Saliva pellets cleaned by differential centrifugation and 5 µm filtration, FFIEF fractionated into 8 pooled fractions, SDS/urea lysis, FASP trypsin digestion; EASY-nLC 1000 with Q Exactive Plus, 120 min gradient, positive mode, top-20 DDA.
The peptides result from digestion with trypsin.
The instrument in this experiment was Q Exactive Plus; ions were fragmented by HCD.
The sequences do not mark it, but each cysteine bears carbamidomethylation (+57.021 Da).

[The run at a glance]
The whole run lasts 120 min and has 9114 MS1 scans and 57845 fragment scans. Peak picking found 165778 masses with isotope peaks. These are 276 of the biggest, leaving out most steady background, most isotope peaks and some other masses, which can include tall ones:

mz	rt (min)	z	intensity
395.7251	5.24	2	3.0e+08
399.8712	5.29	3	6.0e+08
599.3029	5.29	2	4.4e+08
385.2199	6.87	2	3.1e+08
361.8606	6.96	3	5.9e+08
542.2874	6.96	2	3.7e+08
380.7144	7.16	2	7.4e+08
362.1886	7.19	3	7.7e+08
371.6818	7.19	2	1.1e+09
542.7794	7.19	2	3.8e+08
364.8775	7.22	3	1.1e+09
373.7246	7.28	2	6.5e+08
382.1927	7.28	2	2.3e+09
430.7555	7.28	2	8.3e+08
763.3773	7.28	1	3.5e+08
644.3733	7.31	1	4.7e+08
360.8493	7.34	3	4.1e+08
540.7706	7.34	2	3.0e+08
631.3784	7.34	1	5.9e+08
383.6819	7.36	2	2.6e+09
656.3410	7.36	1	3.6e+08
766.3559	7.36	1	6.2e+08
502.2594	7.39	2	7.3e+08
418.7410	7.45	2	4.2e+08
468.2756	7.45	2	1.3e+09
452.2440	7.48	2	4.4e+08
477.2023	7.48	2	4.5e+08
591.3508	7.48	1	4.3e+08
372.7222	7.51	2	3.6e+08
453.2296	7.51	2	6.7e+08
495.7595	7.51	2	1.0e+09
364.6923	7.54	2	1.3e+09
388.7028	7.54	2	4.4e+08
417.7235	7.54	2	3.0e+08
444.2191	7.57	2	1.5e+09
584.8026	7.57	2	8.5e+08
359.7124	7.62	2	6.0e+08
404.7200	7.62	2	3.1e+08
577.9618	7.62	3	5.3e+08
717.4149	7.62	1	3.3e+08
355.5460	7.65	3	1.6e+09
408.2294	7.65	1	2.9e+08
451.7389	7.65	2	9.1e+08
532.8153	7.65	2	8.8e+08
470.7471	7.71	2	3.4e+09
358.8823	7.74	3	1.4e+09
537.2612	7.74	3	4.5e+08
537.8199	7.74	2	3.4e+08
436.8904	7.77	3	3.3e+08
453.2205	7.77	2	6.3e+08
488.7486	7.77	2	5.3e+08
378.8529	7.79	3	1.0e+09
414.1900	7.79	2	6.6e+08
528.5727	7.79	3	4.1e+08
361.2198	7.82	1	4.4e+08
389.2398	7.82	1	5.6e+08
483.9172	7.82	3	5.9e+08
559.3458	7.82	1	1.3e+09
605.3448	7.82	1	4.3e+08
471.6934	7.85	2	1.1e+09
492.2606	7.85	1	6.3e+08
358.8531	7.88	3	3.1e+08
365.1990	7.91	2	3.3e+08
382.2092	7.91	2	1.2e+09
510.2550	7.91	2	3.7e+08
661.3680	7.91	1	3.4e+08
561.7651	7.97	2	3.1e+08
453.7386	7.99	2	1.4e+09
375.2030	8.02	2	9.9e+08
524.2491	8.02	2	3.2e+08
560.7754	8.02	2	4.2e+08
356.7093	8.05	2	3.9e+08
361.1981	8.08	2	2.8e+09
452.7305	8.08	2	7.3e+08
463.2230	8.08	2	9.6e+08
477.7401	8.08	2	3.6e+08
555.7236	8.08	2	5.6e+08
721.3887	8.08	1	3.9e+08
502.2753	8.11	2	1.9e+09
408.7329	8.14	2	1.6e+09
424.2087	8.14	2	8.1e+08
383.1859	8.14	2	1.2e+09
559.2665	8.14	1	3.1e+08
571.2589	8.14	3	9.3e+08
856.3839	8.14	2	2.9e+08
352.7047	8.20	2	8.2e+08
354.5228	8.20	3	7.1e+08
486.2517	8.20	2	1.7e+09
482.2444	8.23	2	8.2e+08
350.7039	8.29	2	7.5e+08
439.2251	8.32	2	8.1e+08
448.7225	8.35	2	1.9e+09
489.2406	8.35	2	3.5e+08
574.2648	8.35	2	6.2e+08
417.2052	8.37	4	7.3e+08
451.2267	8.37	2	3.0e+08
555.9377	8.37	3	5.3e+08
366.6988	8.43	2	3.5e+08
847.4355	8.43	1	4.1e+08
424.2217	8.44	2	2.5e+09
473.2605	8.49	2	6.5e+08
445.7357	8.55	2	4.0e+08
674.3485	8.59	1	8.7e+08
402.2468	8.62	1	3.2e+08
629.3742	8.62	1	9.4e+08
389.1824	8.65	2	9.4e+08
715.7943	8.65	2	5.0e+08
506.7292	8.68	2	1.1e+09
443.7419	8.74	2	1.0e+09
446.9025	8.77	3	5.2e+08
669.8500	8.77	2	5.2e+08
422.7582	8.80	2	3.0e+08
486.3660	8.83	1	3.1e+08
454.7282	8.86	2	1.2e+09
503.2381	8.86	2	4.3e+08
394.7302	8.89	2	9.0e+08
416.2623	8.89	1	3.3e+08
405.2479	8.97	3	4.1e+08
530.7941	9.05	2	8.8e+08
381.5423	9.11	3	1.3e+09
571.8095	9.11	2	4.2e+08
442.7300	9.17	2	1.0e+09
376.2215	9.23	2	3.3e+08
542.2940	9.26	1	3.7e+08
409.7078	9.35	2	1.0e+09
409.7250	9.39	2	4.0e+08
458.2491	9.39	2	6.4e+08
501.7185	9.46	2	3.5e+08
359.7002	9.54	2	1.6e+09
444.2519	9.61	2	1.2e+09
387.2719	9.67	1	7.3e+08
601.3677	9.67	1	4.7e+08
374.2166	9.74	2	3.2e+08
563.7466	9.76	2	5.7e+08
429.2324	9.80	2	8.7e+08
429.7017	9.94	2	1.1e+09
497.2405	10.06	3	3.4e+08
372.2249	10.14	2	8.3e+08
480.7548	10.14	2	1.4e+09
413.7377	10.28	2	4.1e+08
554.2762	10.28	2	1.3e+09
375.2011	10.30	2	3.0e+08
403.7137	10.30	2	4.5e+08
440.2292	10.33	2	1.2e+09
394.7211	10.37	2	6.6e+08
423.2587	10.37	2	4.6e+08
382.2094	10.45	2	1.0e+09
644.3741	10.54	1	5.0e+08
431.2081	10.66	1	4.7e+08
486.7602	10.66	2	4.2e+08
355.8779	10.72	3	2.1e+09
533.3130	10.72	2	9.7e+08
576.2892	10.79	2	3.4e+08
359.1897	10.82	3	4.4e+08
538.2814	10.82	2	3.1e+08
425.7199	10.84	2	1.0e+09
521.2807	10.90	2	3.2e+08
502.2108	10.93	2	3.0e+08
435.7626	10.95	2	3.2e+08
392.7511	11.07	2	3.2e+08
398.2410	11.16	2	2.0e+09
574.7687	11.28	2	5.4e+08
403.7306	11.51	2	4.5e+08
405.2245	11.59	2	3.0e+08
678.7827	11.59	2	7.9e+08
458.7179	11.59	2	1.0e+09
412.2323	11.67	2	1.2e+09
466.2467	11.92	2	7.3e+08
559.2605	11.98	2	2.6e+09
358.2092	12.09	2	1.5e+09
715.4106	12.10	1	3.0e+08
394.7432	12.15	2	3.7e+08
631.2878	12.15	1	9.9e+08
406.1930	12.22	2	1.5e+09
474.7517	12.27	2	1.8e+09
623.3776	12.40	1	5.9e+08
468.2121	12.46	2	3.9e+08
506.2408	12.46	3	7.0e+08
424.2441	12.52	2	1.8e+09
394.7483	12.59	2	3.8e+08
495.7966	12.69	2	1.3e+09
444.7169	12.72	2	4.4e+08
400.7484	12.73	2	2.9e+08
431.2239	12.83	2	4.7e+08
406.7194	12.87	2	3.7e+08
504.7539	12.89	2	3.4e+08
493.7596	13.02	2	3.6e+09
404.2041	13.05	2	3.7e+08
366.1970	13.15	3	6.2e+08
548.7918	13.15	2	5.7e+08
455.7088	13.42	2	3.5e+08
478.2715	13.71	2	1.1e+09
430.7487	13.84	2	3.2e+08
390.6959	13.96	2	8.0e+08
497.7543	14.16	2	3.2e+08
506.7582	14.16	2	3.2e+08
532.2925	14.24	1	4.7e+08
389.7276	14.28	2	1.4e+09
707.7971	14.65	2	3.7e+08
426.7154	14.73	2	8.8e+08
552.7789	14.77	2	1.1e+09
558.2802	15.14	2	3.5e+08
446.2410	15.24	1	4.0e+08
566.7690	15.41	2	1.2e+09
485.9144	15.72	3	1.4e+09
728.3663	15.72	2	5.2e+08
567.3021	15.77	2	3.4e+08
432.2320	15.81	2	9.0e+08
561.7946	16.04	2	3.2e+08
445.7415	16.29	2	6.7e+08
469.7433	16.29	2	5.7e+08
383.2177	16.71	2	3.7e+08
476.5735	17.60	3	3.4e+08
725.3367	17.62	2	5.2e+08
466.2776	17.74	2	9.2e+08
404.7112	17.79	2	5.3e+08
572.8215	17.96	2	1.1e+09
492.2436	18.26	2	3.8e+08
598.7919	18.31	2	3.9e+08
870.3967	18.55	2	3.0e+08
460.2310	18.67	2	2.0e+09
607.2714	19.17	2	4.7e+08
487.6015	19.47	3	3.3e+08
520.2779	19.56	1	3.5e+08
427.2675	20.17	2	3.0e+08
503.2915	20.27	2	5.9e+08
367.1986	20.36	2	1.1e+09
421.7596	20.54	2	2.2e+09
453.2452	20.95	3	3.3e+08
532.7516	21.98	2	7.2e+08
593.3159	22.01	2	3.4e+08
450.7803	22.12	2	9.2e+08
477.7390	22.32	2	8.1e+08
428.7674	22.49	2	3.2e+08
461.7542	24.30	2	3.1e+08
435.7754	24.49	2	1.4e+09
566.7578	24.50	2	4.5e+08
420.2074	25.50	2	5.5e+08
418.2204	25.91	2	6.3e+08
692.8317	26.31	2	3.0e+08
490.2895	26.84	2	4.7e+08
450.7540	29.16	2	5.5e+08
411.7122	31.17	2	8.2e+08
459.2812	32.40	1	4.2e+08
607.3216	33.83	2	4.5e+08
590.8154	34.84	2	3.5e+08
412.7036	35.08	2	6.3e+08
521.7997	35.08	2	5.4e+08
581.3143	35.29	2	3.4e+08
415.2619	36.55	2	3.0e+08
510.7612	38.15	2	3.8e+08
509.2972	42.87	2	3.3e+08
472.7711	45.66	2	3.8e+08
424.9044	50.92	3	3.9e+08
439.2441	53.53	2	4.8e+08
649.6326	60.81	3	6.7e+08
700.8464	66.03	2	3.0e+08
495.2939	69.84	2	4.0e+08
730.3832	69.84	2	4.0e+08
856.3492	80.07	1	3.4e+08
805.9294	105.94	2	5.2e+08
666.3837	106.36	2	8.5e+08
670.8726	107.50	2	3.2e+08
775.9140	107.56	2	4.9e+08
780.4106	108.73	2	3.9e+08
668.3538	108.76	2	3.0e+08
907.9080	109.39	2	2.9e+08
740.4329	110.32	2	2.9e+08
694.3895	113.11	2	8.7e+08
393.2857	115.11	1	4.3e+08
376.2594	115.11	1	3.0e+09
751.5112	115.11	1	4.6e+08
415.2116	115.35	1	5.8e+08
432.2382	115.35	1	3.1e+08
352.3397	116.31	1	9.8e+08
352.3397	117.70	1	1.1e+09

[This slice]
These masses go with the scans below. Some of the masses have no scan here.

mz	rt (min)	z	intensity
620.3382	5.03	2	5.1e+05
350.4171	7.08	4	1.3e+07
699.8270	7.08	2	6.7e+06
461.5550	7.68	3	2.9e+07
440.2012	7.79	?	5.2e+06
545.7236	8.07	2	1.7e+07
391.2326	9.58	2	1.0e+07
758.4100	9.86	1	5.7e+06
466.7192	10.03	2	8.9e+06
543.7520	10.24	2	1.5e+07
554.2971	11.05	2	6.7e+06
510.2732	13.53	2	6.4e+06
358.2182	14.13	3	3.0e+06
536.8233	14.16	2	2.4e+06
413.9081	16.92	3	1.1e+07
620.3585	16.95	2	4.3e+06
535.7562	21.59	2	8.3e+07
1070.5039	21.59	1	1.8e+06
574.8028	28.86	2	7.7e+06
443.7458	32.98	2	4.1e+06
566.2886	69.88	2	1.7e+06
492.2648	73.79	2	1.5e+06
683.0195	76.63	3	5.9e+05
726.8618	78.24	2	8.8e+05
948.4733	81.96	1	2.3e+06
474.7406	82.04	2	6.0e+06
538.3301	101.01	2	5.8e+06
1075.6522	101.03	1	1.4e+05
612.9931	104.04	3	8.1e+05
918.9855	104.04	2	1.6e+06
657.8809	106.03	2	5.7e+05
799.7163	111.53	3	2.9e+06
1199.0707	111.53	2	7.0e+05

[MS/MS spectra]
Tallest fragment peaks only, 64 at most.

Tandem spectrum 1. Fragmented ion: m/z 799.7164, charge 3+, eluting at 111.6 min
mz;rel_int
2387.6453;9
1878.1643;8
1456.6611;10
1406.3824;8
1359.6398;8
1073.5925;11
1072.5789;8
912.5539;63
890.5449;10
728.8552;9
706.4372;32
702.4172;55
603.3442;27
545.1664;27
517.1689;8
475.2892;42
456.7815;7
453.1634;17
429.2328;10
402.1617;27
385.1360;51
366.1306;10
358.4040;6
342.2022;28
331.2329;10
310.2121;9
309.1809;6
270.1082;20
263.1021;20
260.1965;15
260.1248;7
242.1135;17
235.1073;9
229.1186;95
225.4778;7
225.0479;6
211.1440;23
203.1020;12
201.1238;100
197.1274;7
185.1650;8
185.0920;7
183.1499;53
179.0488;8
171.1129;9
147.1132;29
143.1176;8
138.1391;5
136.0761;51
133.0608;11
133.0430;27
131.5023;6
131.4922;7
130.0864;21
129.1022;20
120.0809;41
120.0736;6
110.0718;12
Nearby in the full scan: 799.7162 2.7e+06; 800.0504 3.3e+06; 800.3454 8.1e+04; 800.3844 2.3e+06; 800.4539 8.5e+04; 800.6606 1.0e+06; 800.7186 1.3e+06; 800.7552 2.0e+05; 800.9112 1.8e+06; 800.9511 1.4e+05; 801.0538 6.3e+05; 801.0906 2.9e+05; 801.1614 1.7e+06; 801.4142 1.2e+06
ID: DLLSSYDFPGDDCPIVQGSALK, near certain, 99%
Fragment ions: y(1) at 147.1132; y(2) at 260.1965; y(3) at 331.2329; y(5) at 475.2892; y(6) at 603.3442; y(7) at 702.4172; y(9) at 912.5539; y(9)++ at 456.7815; y(10) at 1072.5789; y(13) at 1359.6398; y(14)++ at 728.8552; b(2) at 229.1186; b(3) at 342.2022; b(4) at 429.2328; y(1)-H2O at 129.1022; y(1)-NH3 at 130.0864; a(2) at 201.1238; internal PI-CO at 183.1499; internal PI at 211.1440; internal DF-CO at 235.1073; internal DF at 263.1021; internal PGD at 270.1082; internal PIV at 310.2121; internal SYD at 366.1306; internal PGDD at 385.1360; internal SSYD at 453.1634; internal PGDDC at 545.1664; imm(F) at 120.0809; imm(C(cam)) at 133.0430; imm(Y) at 136.0761; y(10) isotope at 1073.5925

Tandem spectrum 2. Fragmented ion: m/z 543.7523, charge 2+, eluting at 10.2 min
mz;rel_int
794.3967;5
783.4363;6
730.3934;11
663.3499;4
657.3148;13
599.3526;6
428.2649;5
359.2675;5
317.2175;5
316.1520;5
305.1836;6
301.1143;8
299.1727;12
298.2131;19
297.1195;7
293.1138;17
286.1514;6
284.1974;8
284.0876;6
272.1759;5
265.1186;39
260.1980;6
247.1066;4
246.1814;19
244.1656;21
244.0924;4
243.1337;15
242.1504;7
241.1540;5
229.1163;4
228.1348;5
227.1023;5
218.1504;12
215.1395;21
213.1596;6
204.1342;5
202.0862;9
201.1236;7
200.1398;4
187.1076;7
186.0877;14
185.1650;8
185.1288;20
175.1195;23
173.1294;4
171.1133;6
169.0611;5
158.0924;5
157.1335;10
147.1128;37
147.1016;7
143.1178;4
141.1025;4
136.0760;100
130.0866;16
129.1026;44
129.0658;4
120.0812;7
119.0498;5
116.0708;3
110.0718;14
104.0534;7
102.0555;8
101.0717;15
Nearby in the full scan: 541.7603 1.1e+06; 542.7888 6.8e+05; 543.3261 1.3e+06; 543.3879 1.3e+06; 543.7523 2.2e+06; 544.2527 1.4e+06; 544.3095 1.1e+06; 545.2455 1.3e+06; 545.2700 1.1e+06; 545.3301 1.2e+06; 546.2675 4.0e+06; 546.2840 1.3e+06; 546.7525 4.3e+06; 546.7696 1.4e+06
ID: YEMAQM[+15.9949]VAK, very likely, 95%; else YEM[+15.9949]AQMVAK, long shot, 5%
Fragment ions, assuming the first: y(1) at 147.1128; y(2) at 218.1504; y(3) at 317.2175; y(6) at 663.3499; y(7) at 794.3967; b(2) at 293.1138; y(1)-H2O at 129.1026; y(1)-NH3 at 130.0866; y(2)-H2O at 200.1398; y(2)-NH3 at 201.1236; y(6)-CH4SO at 599.3526; y(7)-CH4SO at 730.3934; a(2) at 265.1186; imm(Q) at 101.0717; imm(E) at 102.0555; imm(M) at 104.0534; imm(Y) at 136.0760

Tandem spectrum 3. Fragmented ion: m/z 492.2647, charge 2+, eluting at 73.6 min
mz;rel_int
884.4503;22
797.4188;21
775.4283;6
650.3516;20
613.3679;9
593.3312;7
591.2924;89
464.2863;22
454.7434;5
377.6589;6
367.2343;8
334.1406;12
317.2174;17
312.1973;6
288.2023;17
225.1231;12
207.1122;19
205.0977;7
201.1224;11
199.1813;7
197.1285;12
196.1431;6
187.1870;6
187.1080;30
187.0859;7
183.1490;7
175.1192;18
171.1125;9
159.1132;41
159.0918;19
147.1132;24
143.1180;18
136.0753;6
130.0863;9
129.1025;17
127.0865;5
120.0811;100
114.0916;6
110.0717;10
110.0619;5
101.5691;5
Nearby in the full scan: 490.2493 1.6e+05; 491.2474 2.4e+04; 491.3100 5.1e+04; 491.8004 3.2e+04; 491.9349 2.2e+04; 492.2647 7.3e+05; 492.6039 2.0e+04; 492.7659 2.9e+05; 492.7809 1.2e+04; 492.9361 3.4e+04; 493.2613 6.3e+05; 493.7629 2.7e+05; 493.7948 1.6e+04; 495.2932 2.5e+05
ID: VSFGEFGLK, near certain, 99%
Fragment ions: y(1) at 147.1132; y(3) at 317.2174; y(4) at 464.2863; y(5) at 593.3312; y(6) at 650.3516; y(7) at 797.4188; y(8) at 884.4503; b(2) at 187.1080; y(1)-H2O at 129.1025; y(1)-NH3 at 130.0863; a(2) at 159.1132; internal GL-CO at 143.1180; internal GL at 171.1125; internal FG at 205.0977; internal FGE at 334.1406; imm(F) at 120.0811

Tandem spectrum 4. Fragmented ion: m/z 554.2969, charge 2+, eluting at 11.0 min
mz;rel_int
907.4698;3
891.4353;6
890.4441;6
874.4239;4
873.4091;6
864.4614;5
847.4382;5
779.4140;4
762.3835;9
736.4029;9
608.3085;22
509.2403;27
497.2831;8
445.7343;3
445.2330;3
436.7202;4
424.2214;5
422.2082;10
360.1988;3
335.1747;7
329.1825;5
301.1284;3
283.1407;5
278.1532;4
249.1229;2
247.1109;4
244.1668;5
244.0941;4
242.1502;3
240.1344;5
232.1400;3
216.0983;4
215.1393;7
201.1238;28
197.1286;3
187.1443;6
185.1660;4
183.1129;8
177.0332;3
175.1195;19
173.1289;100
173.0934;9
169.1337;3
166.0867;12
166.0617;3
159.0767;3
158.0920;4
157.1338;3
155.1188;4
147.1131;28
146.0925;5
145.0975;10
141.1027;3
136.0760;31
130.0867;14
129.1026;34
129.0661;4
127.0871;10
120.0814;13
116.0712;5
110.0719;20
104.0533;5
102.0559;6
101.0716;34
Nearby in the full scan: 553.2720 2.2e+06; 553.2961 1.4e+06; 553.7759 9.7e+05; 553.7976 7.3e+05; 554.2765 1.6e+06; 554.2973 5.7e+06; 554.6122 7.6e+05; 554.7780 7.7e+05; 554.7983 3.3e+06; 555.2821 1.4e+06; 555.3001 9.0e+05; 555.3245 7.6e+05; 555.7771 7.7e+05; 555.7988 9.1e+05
ID: NTTKYGPQAK, likely, 80%; else anything else, long shot, 20%
Fragment ions: y(1) at 147.1131; y(9)++ at 497.2831; b(2) at 216.0983; b(4) at 445.2330; b(5) at 608.3085; b(7) at 762.3835; b(8) at 890.4441; b(8)++ at 445.7343; y(1)-H2O at 129.1026; y(1)-NH3 at 130.0867; y(2)-NH3 at 201.1238; y(3)-NH3 at 329.1825; b(8)-NH3 at 873.4091; b(8)-H2O++ at 436.7202; internal GPQ at 283.1407; imm(Q) at 101.0716; imm(Y) at 136.0760; b(8)-NH3 isotope at 874.4239; b(8) isotope at 891.4353

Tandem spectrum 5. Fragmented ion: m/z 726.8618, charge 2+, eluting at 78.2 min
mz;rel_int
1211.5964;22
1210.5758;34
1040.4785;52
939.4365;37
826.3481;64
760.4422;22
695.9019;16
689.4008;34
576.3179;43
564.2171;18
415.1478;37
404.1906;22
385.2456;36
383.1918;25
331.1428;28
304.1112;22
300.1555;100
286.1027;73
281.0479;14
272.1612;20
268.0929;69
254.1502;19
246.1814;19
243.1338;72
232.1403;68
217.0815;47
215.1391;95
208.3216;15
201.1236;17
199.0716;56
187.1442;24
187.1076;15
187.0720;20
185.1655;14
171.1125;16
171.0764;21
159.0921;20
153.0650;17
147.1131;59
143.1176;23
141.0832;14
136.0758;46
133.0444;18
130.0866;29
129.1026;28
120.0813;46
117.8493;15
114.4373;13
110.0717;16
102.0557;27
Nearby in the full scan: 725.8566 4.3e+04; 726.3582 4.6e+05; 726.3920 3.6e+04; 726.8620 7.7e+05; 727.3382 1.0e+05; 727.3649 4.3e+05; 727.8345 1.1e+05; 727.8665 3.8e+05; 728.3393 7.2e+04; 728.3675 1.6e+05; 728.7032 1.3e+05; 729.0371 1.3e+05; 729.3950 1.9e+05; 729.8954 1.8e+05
ID: LEGLTLVYCGDGR, near certain, 99%
Fragment ions: y(2) at 232.1403; y(4) at 404.1906; y(5) at 564.2171; y(7) at 826.3481; y(8) at 939.4365; y(9) at 1040.4785; y(11) at 1210.5758; b(2) at 243.1338; b(3) at 300.1555; a(2) at 215.1391; a(3) at 272.1612; internal GLTL at 385.2456; imm(E) at 102.0557; imm(C(cam)) at 133.0444; imm(Y) at 136.0758; y(11) isotope at 1211.5964

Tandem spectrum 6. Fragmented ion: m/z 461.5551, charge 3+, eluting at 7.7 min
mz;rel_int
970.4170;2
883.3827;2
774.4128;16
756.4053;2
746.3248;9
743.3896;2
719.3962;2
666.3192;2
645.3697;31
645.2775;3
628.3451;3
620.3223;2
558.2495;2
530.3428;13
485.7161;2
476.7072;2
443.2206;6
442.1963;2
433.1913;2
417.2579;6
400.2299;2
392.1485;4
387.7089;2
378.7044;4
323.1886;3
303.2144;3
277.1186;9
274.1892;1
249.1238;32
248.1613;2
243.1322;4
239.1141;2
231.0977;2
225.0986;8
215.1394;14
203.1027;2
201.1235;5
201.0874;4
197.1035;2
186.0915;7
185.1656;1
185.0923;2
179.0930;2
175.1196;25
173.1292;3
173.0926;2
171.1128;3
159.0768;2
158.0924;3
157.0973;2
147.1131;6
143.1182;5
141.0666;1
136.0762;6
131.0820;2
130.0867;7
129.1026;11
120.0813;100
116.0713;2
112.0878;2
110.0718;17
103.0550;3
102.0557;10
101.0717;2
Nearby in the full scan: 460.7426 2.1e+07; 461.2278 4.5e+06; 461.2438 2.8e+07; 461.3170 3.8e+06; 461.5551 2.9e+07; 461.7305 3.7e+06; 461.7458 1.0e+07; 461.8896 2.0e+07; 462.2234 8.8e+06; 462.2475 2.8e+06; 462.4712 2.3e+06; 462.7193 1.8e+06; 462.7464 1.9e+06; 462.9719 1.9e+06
ID: LEAVSHTSDMHR, near certain, 99%
Fragment ions: y(1) at 175.1196; y(3) at 443.2206; y(4) at 558.2495; y(5) at 645.2775; y(6) at 746.3248; y(7) at 883.3827; y(7)++ at 442.1963; y(8) at 970.4170; y(8)++ at 485.7161; b(2) at 243.1322; y(1)-NH3 at 158.0924; y(7)-H2O++ at 433.1913; y(8)-H2O++ at 476.7072; a(2) at 215.1394; imm(E) at 102.0557; imm(H) at 110.0718; imm(R-NH3) at 112.0878

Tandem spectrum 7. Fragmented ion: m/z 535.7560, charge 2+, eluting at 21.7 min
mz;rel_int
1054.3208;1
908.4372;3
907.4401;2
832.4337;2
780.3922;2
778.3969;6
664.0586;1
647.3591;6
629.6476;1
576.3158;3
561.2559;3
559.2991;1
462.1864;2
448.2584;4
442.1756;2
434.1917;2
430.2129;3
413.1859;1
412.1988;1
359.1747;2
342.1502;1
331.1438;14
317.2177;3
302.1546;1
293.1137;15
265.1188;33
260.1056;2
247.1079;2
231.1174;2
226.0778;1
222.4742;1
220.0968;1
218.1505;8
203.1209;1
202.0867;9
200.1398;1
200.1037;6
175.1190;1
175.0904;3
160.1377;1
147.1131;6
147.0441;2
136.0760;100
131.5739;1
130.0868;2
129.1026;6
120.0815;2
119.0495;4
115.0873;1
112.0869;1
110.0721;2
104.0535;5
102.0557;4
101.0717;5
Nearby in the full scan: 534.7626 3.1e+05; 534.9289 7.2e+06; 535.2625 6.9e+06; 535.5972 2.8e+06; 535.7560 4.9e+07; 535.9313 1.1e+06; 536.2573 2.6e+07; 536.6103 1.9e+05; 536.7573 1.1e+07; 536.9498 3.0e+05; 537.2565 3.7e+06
Relative to scan 2, the neutral mass is about 15.99 Da lighter. Recurring here: that scan's b(2), y(1), y(2) and y(3). Shifted by that mass: scan 2's y(6) to 647.3591, y(7) to 778.3969.
ID: YEMAQMVAK, near certain, 99%
Fragment ions: y(1) at 147.1131; y(2) at 218.1505; y(3) at 317.2177; y(4) at 448.2584; y(5) at 576.3158; y(6) at 647.3591; y(7) at 778.3969; y(8) at 907.4401; b(2) at 293.1137; y(1)-H2O at 129.1026; y(1)-NH3 at 130.0868; y(2)-H2O at 200.1398; a(2) at 265.1188; internal AQ at 200.1037; internal MV-CO at 203.1209; internal MV at 231.1174; internal QM at 260.1056; internal MVA at 302.1546; internal MAQ at 331.1438; internal QMV at 359.1747; internal AQMV at 430.2129; internal MAQM at 462.1864; imm(Q) at 101.0717; imm(E) at 102.0557; imm(M) at 104.0535; imm(Y) at 136.0760

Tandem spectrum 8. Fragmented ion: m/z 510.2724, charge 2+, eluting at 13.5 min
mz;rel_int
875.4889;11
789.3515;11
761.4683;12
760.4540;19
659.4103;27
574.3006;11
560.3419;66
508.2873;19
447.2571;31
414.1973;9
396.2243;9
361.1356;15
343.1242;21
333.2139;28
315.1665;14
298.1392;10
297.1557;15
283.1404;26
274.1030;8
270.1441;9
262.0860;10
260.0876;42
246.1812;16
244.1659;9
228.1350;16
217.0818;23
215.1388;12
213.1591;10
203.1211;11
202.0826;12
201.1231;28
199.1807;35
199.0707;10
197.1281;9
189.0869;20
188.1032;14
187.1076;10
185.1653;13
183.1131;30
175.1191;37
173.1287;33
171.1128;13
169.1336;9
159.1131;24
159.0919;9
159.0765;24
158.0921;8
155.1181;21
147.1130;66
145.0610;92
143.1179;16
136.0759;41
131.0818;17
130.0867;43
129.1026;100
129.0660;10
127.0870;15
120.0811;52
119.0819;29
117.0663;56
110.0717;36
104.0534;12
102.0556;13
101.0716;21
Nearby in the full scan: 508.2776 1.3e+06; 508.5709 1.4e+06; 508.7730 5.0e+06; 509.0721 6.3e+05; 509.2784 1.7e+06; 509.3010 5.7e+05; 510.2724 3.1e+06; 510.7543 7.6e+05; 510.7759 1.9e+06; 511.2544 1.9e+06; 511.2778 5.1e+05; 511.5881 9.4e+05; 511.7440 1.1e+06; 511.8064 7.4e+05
ID: SGDTVLNSVK, near certain, 99%
Fragment ions: y(1) at 147.1130; y(2) at 246.1812; y(3) at 333.2139; y(4) at 447.2571; y(5) at 560.3419; y(6) at 659.4103; y(7) at 760.4540; y(8) at 875.4889; b(2) at 145.0610; b(3) at 260.0876; b(4) at 361.1356; y(1)-H2O at 129.1026; y(1)-NH3 at 130.0867; b(4)-H2O at 343.1242; a(2) at 117.0663; internal GDT at 274.1030; internal LNS-H2O at 297.1557; internal LNS at 315.1665; y(7) isotope at 761.4683

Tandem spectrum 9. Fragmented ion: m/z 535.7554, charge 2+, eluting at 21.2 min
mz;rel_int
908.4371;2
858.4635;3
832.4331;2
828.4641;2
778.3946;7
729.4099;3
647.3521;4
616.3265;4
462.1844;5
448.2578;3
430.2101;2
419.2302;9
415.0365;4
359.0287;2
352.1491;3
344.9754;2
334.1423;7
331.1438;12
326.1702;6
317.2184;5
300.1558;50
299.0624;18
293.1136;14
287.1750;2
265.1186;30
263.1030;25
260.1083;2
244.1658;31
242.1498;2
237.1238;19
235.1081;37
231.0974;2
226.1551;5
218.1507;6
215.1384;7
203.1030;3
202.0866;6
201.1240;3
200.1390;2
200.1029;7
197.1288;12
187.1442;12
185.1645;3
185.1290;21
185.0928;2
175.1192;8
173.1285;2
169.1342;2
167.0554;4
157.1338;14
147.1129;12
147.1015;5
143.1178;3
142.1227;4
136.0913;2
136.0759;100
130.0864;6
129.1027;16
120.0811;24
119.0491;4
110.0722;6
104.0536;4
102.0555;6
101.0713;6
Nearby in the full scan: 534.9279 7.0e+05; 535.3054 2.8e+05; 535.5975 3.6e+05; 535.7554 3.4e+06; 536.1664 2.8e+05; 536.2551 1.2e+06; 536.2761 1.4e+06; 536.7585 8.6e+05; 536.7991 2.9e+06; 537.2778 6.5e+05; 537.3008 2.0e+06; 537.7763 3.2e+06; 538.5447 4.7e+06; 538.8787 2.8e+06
Same precursor as scan 7. The peaks in common include that scan's b(2), y(1), y(2), y(3), y(4), y(6) and y(7).
ID: YEMAQMVAK, near certain, 99%
Fragment ions: y(1) at 147.1129; y(2) at 218.1507; y(3) at 317.2184; y(4) at 448.2578; y(6) at 647.3521; y(7) at 778.3946; b(2) at 293.1136; y(1)-H2O at 129.1027; y(1)-NH3 at 130.0864; y(2)-H2O at 200.1390; y(2)-NH3 at 201.1240; a(2) at 265.1186; internal MAQ at 331.1438; internal AQMV at 430.2101; internal MAQM at 462.1844; imm(Q) at 101.0713; imm(E) at 102.0555; imm(M) at 104.0536; imm(Y) at 136.0759

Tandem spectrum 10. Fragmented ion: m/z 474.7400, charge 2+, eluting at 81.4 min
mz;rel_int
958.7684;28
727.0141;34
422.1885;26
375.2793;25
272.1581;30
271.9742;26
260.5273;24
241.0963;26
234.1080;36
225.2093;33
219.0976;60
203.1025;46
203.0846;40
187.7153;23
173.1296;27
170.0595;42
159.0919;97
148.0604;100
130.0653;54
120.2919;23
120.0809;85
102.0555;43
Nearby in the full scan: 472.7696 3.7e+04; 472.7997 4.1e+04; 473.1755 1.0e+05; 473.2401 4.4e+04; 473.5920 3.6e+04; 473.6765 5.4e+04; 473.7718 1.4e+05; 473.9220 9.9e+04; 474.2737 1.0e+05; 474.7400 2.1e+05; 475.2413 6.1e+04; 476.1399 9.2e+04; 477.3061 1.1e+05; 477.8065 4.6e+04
ID: AMLSIDVAE, very likely, 90%
Fragment ions: y(1) at 148.0604; y(2) at 219.0976; b(2) at 203.0846; imm(E) at 102.0555

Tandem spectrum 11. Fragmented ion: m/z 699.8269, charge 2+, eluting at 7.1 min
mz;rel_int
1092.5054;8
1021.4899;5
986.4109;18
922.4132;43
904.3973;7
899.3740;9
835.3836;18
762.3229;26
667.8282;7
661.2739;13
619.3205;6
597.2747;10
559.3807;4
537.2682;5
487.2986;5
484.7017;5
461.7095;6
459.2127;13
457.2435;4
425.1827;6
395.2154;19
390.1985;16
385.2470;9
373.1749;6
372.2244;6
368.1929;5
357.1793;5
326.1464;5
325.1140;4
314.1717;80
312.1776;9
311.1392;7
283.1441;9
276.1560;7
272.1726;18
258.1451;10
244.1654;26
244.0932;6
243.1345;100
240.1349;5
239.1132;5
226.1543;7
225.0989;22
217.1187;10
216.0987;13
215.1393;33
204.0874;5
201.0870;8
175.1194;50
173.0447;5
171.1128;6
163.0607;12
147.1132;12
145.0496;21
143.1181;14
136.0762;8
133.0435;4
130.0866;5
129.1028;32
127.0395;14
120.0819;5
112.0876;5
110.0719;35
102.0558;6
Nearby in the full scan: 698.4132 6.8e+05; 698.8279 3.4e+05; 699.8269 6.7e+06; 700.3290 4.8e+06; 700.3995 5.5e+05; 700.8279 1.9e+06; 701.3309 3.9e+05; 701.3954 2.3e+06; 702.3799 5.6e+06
Against scan 6, the neutral mass is about 16.00 Da heavier. Shared peaks include that scan's b(2) and y(1). Moved by the same mass: scan 6's y(3) to 459.2127, y(5) to 661.2739, y(6) to 762.3229, y(7) to 899.3740, y(8) to 986.4109.
ID: LEAVSHTSDM[+15.9949]HR, near certain, 99%
Fragment ions: y(1) at 175.1194; y(2) at 312.1776; y(3) at 459.2127; y(5) at 661.2739; y(6) at 762.3229; y(7) at 899.3740; y(8) at 986.4109; b(2) at 243.1345; b(3) at 314.1717; y(3)-CH4SO at 395.2154; y(5)-CH4SO at 597.2747; y(7)-CH4SO at 835.3836; y(8)-CH4SO at 922.4132; y(8)-H2O++ at 484.7017; y(9)-CH4SO at 1021.4899; y(10)-CH4SO at 1092.5054; b(6)-H2O at 619.3205; a(2) at 215.1393; precursor-CH4SO++ at 667.8282; internal AV-CO at 143.1181; internal AV at 171.1128; internal EA at 201.0870; internal SH at 225.0989; internal HT at 239.1132; internal AVS-H2O at 240.1349; internal AVS at 258.1451; internal SHT at 326.1464; imm(E) at 102.0558; imm(H) at 110.0719; imm(R-NH3) at 112.0876

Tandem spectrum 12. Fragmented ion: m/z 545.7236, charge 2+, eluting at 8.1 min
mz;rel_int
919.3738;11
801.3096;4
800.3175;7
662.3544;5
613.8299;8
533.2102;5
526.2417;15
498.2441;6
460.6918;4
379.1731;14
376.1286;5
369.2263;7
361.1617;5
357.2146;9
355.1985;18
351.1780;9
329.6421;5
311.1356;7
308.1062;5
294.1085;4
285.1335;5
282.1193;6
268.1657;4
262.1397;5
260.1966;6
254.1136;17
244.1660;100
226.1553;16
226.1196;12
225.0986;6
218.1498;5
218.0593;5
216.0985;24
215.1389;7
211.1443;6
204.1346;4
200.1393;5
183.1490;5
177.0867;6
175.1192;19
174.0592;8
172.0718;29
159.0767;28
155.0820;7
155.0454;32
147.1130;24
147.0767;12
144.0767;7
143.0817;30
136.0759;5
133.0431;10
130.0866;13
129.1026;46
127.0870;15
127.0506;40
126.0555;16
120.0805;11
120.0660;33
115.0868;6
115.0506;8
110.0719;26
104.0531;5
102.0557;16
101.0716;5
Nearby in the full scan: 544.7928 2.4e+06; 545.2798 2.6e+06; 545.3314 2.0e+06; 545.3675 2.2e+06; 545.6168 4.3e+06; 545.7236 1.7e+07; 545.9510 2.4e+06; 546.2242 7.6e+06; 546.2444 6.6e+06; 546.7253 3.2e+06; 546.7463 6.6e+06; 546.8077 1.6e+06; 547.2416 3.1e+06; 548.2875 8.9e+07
ID: GNPGSHFCGGT, very likely, 85%; else anything else, long shot, 15%
Fragment ions: y(1) at 120.0660; y(2) at 177.0867; y(9) at 919.3738; b(2) at 172.0718; y(1)-H2O at 102.0557; y(2)-H2O at 159.0767; y(3)-H2O at 216.0985; y(4)-H2O at 376.1286; b(2)-NH3 at 155.0454; b(6)-NH3 at 533.2102; a(2) at 144.0767; internal GSH at 282.1193; internal PGSH at 379.1731; internal PGSHF at 526.2417; imm(H) at 110.0719; imm(F) at 120.0805; imm(C(cam)) at 133.0431

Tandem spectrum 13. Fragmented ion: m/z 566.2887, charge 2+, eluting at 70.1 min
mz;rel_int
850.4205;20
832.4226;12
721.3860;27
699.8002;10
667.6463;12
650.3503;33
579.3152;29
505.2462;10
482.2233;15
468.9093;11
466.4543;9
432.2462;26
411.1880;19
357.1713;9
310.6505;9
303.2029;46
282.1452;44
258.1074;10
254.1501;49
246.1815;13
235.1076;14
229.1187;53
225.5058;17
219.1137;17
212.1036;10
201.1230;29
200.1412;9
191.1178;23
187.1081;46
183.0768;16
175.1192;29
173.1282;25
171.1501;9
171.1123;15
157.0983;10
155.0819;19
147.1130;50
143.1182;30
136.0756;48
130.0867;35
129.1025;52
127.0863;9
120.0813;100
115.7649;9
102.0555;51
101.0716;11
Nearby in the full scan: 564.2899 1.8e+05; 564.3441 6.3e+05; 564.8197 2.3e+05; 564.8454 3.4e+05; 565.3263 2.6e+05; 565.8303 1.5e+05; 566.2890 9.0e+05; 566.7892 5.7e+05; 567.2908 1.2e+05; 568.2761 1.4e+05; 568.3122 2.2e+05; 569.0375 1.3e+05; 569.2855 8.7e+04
ID: [-17.0265]-QAVEAAFEGVK, near certain, 99%
Fragment ions: y(1) at 147.1130; y(2) at 246.1815; y(3) at 303.2029; y(4) at 432.2462; y(5) at 579.3152; y(6) at 650.3503; y(7) at 721.3860; b(2) at 183.0768; b(3) at 282.1452; b(4) at 411.1880; b(5) at 482.2233; y(1)-H2O at 129.1025; y(1)-NH3 at 130.0867; y(8)-H2O at 832.4226; a(2) at 155.0819; a(3) at 254.1501; internal AV-CO at 143.1182; internal GV at 157.0983; internal AV at 171.1123; internal AF-CO at 191.1178; internal VE-CO at 201.1230; internal AF at 219.1137; internal VE at 229.1187; imm(Q) at 101.0716; imm(E) at 102.0555; imm(F) at 120.0813

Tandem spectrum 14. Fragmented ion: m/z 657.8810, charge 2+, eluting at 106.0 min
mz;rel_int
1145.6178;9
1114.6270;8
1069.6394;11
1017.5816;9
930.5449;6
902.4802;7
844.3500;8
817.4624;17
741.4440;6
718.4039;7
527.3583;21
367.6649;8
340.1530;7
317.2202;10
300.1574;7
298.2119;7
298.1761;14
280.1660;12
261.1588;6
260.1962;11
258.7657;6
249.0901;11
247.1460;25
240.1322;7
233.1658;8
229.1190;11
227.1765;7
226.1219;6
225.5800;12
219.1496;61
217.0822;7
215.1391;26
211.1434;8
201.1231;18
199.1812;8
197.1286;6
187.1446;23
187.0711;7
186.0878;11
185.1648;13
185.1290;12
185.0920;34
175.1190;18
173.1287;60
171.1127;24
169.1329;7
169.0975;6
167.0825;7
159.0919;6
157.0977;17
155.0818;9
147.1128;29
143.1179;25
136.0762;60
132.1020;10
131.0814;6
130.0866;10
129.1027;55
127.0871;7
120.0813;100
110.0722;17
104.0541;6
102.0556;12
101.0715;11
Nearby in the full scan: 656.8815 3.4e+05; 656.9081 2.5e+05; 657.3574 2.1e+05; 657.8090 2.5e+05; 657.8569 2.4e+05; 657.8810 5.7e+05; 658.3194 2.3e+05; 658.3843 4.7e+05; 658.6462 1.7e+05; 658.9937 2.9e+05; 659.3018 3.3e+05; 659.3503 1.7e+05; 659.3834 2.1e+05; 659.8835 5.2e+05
ID: SIPSIVELDTLK, near certain, 99%
Fragment ions: y(1) at 147.1128; y(2) at 260.1962; y(6) at 718.4039; y(7) at 817.4624; y(8) at 930.5449; y(9) at 1017.5816; y(10) at 1114.6270; b(2) at 201.1231; b(3) at 298.1761; y(1)-H2O at 129.1027; y(1)-NH3 at 130.0866; b(3)-H2O at 280.1660; a(2) at 173.1287; imm(E) at 102.0556

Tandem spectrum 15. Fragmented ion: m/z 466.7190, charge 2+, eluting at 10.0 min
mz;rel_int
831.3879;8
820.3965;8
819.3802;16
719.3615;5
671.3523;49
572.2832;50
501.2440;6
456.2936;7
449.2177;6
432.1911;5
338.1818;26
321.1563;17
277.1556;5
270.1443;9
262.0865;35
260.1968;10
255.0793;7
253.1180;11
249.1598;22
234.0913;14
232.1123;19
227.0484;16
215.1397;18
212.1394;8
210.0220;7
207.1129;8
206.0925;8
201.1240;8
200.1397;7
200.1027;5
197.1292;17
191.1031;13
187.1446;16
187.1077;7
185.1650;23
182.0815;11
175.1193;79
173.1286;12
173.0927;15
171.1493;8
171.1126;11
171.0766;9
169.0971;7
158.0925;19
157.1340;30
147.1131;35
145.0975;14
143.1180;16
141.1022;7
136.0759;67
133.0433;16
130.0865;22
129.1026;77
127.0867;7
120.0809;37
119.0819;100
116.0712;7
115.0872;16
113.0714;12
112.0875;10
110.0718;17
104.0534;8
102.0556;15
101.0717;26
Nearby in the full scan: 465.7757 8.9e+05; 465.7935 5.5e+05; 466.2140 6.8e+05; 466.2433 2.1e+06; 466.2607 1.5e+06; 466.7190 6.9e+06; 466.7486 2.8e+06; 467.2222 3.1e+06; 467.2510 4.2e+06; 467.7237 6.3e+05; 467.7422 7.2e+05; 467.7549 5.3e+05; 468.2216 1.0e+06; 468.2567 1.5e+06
ID: TCVAYYR, near certain, 99%
Fragment ions: y(1) at 175.1193; y(2) at 338.1818; y(3) at 501.2440; y(4) at 572.2832; y(5) at 671.3523; y(6) at 831.3879; b(2) at 262.0865; b(4) at 432.1911; y(1)-NH3 at 158.0925; y(2)-NH3 at 321.1563; a(2) at 234.0913; imm(R-NH3) at 112.0875; imm(C(cam)) at 133.0433; imm(Y) at 136.0759

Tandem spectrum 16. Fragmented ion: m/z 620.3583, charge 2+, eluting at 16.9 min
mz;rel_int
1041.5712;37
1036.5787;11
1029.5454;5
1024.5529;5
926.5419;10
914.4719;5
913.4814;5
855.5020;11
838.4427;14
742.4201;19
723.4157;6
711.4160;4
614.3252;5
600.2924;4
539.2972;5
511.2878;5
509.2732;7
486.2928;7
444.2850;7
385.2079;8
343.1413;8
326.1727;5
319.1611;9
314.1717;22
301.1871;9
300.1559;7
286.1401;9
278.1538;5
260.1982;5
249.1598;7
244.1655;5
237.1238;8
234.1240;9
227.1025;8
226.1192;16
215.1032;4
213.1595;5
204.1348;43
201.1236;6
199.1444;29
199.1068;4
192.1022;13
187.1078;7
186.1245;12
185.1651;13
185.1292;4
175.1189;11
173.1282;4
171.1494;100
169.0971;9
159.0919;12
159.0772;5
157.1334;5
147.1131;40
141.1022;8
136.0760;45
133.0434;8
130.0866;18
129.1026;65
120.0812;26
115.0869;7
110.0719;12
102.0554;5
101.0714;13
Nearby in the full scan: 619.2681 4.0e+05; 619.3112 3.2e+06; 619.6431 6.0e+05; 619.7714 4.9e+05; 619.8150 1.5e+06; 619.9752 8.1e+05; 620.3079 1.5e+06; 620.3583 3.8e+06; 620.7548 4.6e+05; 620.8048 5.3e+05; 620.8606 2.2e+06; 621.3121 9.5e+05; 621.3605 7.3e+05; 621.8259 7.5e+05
ID: VVDALGRPIDGK, near certain, 99%
Fragment ions: y(1) at 147.1131; y(2) at 204.1348; y(3) at 319.1611; y(7) at 742.4201; y(8) at 855.5020; y(9) at 926.5419; y(10) at 1041.5712; b(2) at 199.1444; b(3) at 314.1717; b(4) at 385.2079; b(7) at 711.4160; b(10) at 1036.5787; y(1)-H2O at 129.1026; y(1)-NH3 at 130.0866; y(2)-H2O at 186.1245; y(2)-NH3 at 187.1078; y(5)-H2O at 511.2878; a(2) at 171.1494; internal AL-CO at 157.1334; internal AL at 185.1292; internal VD at 215.1032; internal VDA at 286.1401; internal DAL at 300.1559; internal PID at 326.1727

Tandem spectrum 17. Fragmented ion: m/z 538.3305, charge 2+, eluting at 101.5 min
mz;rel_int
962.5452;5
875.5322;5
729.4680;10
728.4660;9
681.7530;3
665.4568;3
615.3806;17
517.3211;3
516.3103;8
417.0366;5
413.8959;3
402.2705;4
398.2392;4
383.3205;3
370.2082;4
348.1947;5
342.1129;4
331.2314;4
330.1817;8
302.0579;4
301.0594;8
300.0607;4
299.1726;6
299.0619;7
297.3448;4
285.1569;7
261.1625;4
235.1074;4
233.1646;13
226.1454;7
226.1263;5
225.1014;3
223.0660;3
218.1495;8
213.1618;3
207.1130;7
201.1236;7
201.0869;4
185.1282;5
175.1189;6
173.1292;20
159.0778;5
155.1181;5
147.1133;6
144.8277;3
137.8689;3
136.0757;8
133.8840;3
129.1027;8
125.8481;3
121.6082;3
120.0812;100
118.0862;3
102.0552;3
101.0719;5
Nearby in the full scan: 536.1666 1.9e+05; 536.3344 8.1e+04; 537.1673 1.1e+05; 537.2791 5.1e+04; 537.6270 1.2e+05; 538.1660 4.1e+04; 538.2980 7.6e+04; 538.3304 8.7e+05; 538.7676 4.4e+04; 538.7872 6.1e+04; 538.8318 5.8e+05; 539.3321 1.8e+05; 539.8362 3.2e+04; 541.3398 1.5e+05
ID: LSFLVNALAK, near certain, 99%
Fragment ions: y(1) at 147.1133; y(2) at 218.1495; y(3) at 331.2314; y(4) at 402.2705; y(5) at 516.3103; y(6) at 615.3806; y(7) at 728.4660; y(8) at 875.5322; y(9) at 962.5452; b(2) at 201.1236; b(3) at 348.1947; y(1)-H2O at 129.1027; b(3)-H2O at 330.1817; a(2) at 173.1292; internal AL at 185.1282; internal SF-CO at 207.1130; internal LV at 213.1618; internal FL-CO at 233.1646; internal SF at 235.1074; internal FL at 261.1625; internal VNA at 285.1569; internal NAL at 299.1726; internal NALA at 370.2082; internal LVNA at 398.2392; imm(F) at 120.0812; y(5) isotope at 517.3211

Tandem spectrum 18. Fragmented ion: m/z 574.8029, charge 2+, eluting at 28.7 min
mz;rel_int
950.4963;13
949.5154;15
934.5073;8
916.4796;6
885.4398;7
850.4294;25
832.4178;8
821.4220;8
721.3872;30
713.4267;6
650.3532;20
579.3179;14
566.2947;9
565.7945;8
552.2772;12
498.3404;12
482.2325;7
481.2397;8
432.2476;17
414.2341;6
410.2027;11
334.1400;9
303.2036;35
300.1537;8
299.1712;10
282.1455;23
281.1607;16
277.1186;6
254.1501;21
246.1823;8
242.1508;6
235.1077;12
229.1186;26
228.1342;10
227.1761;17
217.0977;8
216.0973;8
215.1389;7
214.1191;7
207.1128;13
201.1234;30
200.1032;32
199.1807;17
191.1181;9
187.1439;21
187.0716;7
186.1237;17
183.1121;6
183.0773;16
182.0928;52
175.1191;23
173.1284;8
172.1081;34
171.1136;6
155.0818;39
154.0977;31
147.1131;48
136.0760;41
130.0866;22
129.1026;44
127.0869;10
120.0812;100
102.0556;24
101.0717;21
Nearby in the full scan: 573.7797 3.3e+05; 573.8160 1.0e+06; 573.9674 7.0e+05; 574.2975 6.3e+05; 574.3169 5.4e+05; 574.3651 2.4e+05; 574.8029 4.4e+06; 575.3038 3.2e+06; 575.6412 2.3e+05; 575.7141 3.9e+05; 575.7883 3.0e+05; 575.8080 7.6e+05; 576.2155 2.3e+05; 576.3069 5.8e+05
Compared with scan 13, the neutral mass is about 17.03 Da heavier. Recurring here: that scan's y(1), y(2), y(3), y(4), y(5), y(6) and y(7). Moved by the same mass: scan 13's b(2) to 200.1032, b(3) to 299.1712.
ID: QAVEAAFEGVK, near certain, 99%
Fragment ions: y(1) at 147.1131; y(2) at 246.1823; y(3) at 303.2036; y(4) at 432.2476; y(5) at 579.3179; y(6) at 650.3532; y(7) at 721.3872; y(8) at 850.4294; y(9) at 949.5154; b(2) at 200.1032; b(3) at 299.1712; y(1)-H2O at 129.1026; y(1)-NH3 at 130.0866; y(4)-H2O at 414.2341; y(8)-H2O at 832.4178; b(2)-H2O at 182.0928; b(2)-NH3 at 183.0773; b(3)-H2O at 281.1607; b(3)-NH3 at 282.1455; b(4)-H2O at 410.2027; b(5)-H2O at 481.2397; b(5)-NH3 at 482.2325; b(6)-H2O at 552.2772; a(1) at 101.0717; a(2) at 172.1081; precursor-H2O++ at 565.7945; precursor-NH3++ at 566.2947; internal AV at 171.1136; internal EG at 187.0716; internal VE-CO at 201.1234; internal VE at 229.1186; internal FE at 277.1186; internal AVE at 300.1537; internal FEG at 334.1400; imm(E) at 102.0556; imm(F) at 120.0812

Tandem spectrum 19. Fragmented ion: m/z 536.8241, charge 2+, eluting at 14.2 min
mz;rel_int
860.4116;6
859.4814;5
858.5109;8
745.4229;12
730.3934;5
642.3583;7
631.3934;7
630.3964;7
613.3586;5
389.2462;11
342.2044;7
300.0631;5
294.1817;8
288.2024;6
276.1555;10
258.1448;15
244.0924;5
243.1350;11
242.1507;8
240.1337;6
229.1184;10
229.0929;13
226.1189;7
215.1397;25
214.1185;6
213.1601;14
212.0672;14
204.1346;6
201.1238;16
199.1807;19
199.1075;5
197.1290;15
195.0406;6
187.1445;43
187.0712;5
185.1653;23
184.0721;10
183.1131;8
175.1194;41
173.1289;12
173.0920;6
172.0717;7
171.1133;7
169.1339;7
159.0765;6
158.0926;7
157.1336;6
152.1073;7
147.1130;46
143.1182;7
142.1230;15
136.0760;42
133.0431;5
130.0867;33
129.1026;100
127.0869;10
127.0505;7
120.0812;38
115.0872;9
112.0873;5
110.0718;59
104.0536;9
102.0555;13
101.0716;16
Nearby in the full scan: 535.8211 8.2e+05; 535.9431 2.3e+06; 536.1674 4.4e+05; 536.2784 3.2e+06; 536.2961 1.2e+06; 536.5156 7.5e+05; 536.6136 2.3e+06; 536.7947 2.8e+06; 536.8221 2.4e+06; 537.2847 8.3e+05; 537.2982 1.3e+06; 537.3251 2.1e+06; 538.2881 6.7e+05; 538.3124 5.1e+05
ID: LTLDIQNKK, very likely, 95%
Fragment ions: y(1) at 147.1130; y(5) at 630.3964; y(6) at 745.4229; y(7) at 858.5109; b(2) at 215.1397; y(1)-H2O at 129.1026; y(1)-NH3 at 130.0867; b(2)-H2O at 197.1290; a(2) at 187.1445; internal LDI at 342.2044; imm(Q) at 101.0716

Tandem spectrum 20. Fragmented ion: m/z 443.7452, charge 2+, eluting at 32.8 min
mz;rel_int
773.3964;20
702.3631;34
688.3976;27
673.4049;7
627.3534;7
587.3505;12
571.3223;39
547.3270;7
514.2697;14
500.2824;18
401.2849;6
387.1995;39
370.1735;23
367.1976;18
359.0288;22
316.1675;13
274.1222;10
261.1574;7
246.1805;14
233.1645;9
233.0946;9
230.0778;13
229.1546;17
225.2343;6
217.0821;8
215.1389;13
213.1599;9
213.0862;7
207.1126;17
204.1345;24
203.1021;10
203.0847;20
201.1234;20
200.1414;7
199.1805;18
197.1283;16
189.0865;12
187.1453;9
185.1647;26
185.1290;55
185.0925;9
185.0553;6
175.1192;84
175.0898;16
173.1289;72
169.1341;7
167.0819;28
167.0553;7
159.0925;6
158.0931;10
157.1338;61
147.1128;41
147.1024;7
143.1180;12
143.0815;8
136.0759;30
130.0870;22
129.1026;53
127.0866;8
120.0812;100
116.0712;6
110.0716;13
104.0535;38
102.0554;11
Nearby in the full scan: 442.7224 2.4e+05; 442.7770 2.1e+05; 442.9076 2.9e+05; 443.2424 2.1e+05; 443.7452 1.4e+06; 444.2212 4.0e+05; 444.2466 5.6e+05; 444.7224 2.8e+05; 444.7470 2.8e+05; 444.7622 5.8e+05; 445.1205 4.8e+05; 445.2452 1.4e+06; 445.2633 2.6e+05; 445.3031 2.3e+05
ID: LAMAIPDR, near certain, 99%
Fragment ions: y(1) at 175.1192; y(5) at 571.3223; y(6) at 702.3631; y(7) at 773.3964; b(2) at 185.1290; b(3) at 316.1675; b(4) at 387.1995; b(5) at 500.2824; y(1)-NH3 at 158.0931; y(3)-NH3 at 370.1735; a(2) at 157.1338; internal AMA at 274.1222; imm(M) at 104.0535

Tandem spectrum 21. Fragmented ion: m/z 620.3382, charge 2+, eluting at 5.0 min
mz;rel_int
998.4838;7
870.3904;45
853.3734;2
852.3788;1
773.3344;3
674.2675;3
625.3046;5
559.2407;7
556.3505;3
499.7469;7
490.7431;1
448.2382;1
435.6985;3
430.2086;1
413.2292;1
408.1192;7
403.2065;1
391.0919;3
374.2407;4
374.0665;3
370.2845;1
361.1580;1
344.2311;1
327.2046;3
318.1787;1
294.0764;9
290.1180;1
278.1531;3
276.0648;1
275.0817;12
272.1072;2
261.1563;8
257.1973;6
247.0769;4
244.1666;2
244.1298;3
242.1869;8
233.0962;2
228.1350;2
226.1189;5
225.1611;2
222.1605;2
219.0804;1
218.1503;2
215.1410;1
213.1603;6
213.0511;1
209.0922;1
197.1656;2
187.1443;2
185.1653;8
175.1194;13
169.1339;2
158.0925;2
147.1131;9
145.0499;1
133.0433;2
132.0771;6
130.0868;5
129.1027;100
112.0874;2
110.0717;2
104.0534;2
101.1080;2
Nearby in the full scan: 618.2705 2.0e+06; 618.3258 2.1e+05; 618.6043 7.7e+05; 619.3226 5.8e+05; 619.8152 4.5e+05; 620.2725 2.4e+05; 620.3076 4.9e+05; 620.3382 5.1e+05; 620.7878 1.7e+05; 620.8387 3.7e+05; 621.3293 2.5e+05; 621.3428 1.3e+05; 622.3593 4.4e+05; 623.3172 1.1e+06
ID: IKKPVDCSHR, near certain, 99%
Fragment ions: y(1) at 175.1194; y(4) at 559.2407; y(5) at 674.2675; y(6) at 773.3344; y(7) at 870.3904; y(7)++ at 435.6985; y(8) at 998.4838; y(8)++ at 499.7469; b(2) at 242.1869; b(3) at 370.2845; y(1)-NH3 at 158.0925; y(7)-H2O at 852.3788; y(8)-H2O++ at 490.7431; b(2)-NH3 at 225.1611; imm(K) at 101.1080; imm(H) at 110.0717; imm(R-NH3) at 112.0874; imm(C(cam)) at 133.0433

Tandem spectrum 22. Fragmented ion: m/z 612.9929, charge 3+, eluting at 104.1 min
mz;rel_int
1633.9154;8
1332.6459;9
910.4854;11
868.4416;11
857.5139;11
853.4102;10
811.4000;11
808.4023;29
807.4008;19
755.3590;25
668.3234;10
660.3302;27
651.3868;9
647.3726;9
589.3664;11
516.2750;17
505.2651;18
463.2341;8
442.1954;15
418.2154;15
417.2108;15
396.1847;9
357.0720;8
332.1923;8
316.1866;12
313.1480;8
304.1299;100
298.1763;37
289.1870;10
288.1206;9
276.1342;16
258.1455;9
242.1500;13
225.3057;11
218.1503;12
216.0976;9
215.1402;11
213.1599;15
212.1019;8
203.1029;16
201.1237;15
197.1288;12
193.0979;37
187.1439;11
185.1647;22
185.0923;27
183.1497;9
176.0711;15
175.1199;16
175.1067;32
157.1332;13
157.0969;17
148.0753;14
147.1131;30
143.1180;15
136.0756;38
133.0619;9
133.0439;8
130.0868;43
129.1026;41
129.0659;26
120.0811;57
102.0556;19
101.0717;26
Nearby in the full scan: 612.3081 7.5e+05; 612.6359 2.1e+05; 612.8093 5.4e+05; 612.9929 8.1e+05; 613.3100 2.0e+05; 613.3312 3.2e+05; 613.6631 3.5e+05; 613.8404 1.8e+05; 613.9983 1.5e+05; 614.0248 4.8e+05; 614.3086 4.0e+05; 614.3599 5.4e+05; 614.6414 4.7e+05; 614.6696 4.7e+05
ID: TTLLPSGAEVLSYSEAAK, near certain, 99%
Fragment ions: y(1) at 147.1131; y(2) at 218.1503; y(3) at 289.1870; y(5) at 505.2651; y(6) at 668.3234; y(7) at 755.3590; y(8) at 868.4416; b(2) at 203.1029; b(3) at 316.1866; y(1)-H2O at 129.1026; y(1)-NH3 at 130.0868; y(2)-NH3 at 201.1237; b(2)-H2O at 185.0923; b(3)-H2O at 298.1763; a(2) at 175.1067; internal SGA at 216.0976; internal SEA at 288.1206; internal PSGA at 313.1480; internal PSGAE at 442.1954; imm(E) at 102.0556; imm(Y) at 136.0756

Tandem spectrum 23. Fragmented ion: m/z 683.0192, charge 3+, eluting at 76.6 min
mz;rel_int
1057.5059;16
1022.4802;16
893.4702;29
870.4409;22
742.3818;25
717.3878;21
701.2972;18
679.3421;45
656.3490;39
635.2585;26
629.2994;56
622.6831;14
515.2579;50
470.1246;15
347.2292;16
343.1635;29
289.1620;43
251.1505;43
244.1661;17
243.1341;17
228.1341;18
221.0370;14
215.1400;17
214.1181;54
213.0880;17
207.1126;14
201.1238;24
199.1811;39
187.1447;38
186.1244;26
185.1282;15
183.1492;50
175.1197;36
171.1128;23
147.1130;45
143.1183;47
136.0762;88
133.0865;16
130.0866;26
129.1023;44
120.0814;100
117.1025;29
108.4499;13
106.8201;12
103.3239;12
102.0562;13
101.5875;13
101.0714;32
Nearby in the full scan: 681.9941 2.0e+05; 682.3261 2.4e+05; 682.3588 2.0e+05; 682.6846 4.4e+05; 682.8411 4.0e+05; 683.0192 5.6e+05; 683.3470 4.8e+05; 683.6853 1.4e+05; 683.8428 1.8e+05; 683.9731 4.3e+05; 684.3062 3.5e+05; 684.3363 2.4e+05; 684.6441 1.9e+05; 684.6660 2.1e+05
ID: TLKEM[+15.9949]FPIEAGAINPENR selected as M+1, very likely, 90%
Fragment ions: y(1) at 175.1197; y(2) at 289.1620; y(4) at 515.2579; y(5) at 629.2994; y(6) at 742.3818; y(8) at 870.4409; b(2) at 215.1400; a(2) at 187.1447; imm(E) at 102.0562; imm(F) at 120.0814

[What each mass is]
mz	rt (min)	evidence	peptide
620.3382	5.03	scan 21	IKKPVDCSHR
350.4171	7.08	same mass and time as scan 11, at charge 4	LEAVSHTSDM[+15.9949]HR
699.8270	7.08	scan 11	LEAVSHTSDM[+15.9949]HR
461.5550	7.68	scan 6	LEAVSHTSDMHR
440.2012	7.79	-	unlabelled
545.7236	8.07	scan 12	GNPGSHFCGGT
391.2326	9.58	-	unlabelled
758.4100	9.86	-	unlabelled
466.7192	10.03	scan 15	TCVAYYR
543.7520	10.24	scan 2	YEMAQM[+15.9949]VAK (site uncertain)
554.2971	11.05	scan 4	NTTKYGPQAK (uncertain)
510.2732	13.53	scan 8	SGDTVLNSVK
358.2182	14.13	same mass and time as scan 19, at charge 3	LTLDIQNKK
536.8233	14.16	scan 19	LTLDIQNKK
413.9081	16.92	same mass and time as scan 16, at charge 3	VVDALGRPIDGK
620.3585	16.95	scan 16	VVDALGRPIDGK
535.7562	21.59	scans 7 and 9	YEMAQMVAK
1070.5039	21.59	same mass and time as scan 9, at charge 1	YEMAQMVAK
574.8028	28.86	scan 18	QAVEAAFEGVK
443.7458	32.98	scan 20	LAMAIPDR
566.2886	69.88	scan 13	[-17.0265]-QAVEAAFEGVK
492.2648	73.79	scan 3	VSFGEFGLK
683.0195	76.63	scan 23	TLKEM[+15.9949]FPIEAGAINPENR selected as M+1
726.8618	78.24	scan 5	LEGLTLVYCGDGR
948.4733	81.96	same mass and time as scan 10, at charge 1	AMLSIDVAE
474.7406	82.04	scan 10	AMLSIDVAE
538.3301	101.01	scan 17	LSFLVNALAK
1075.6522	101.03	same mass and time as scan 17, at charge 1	LSFLVNALAK
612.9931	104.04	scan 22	TTLLPSGAEVLSYSEAAK
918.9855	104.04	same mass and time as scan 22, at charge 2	TTLLPSGAEVLSYSEAAK
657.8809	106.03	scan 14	SIPSIVELDTLK
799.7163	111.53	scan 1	DLLSSYDFPGDDCPIVQGSALK
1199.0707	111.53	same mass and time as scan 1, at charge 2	DLLSSYDFPGDDCPIVQGSALK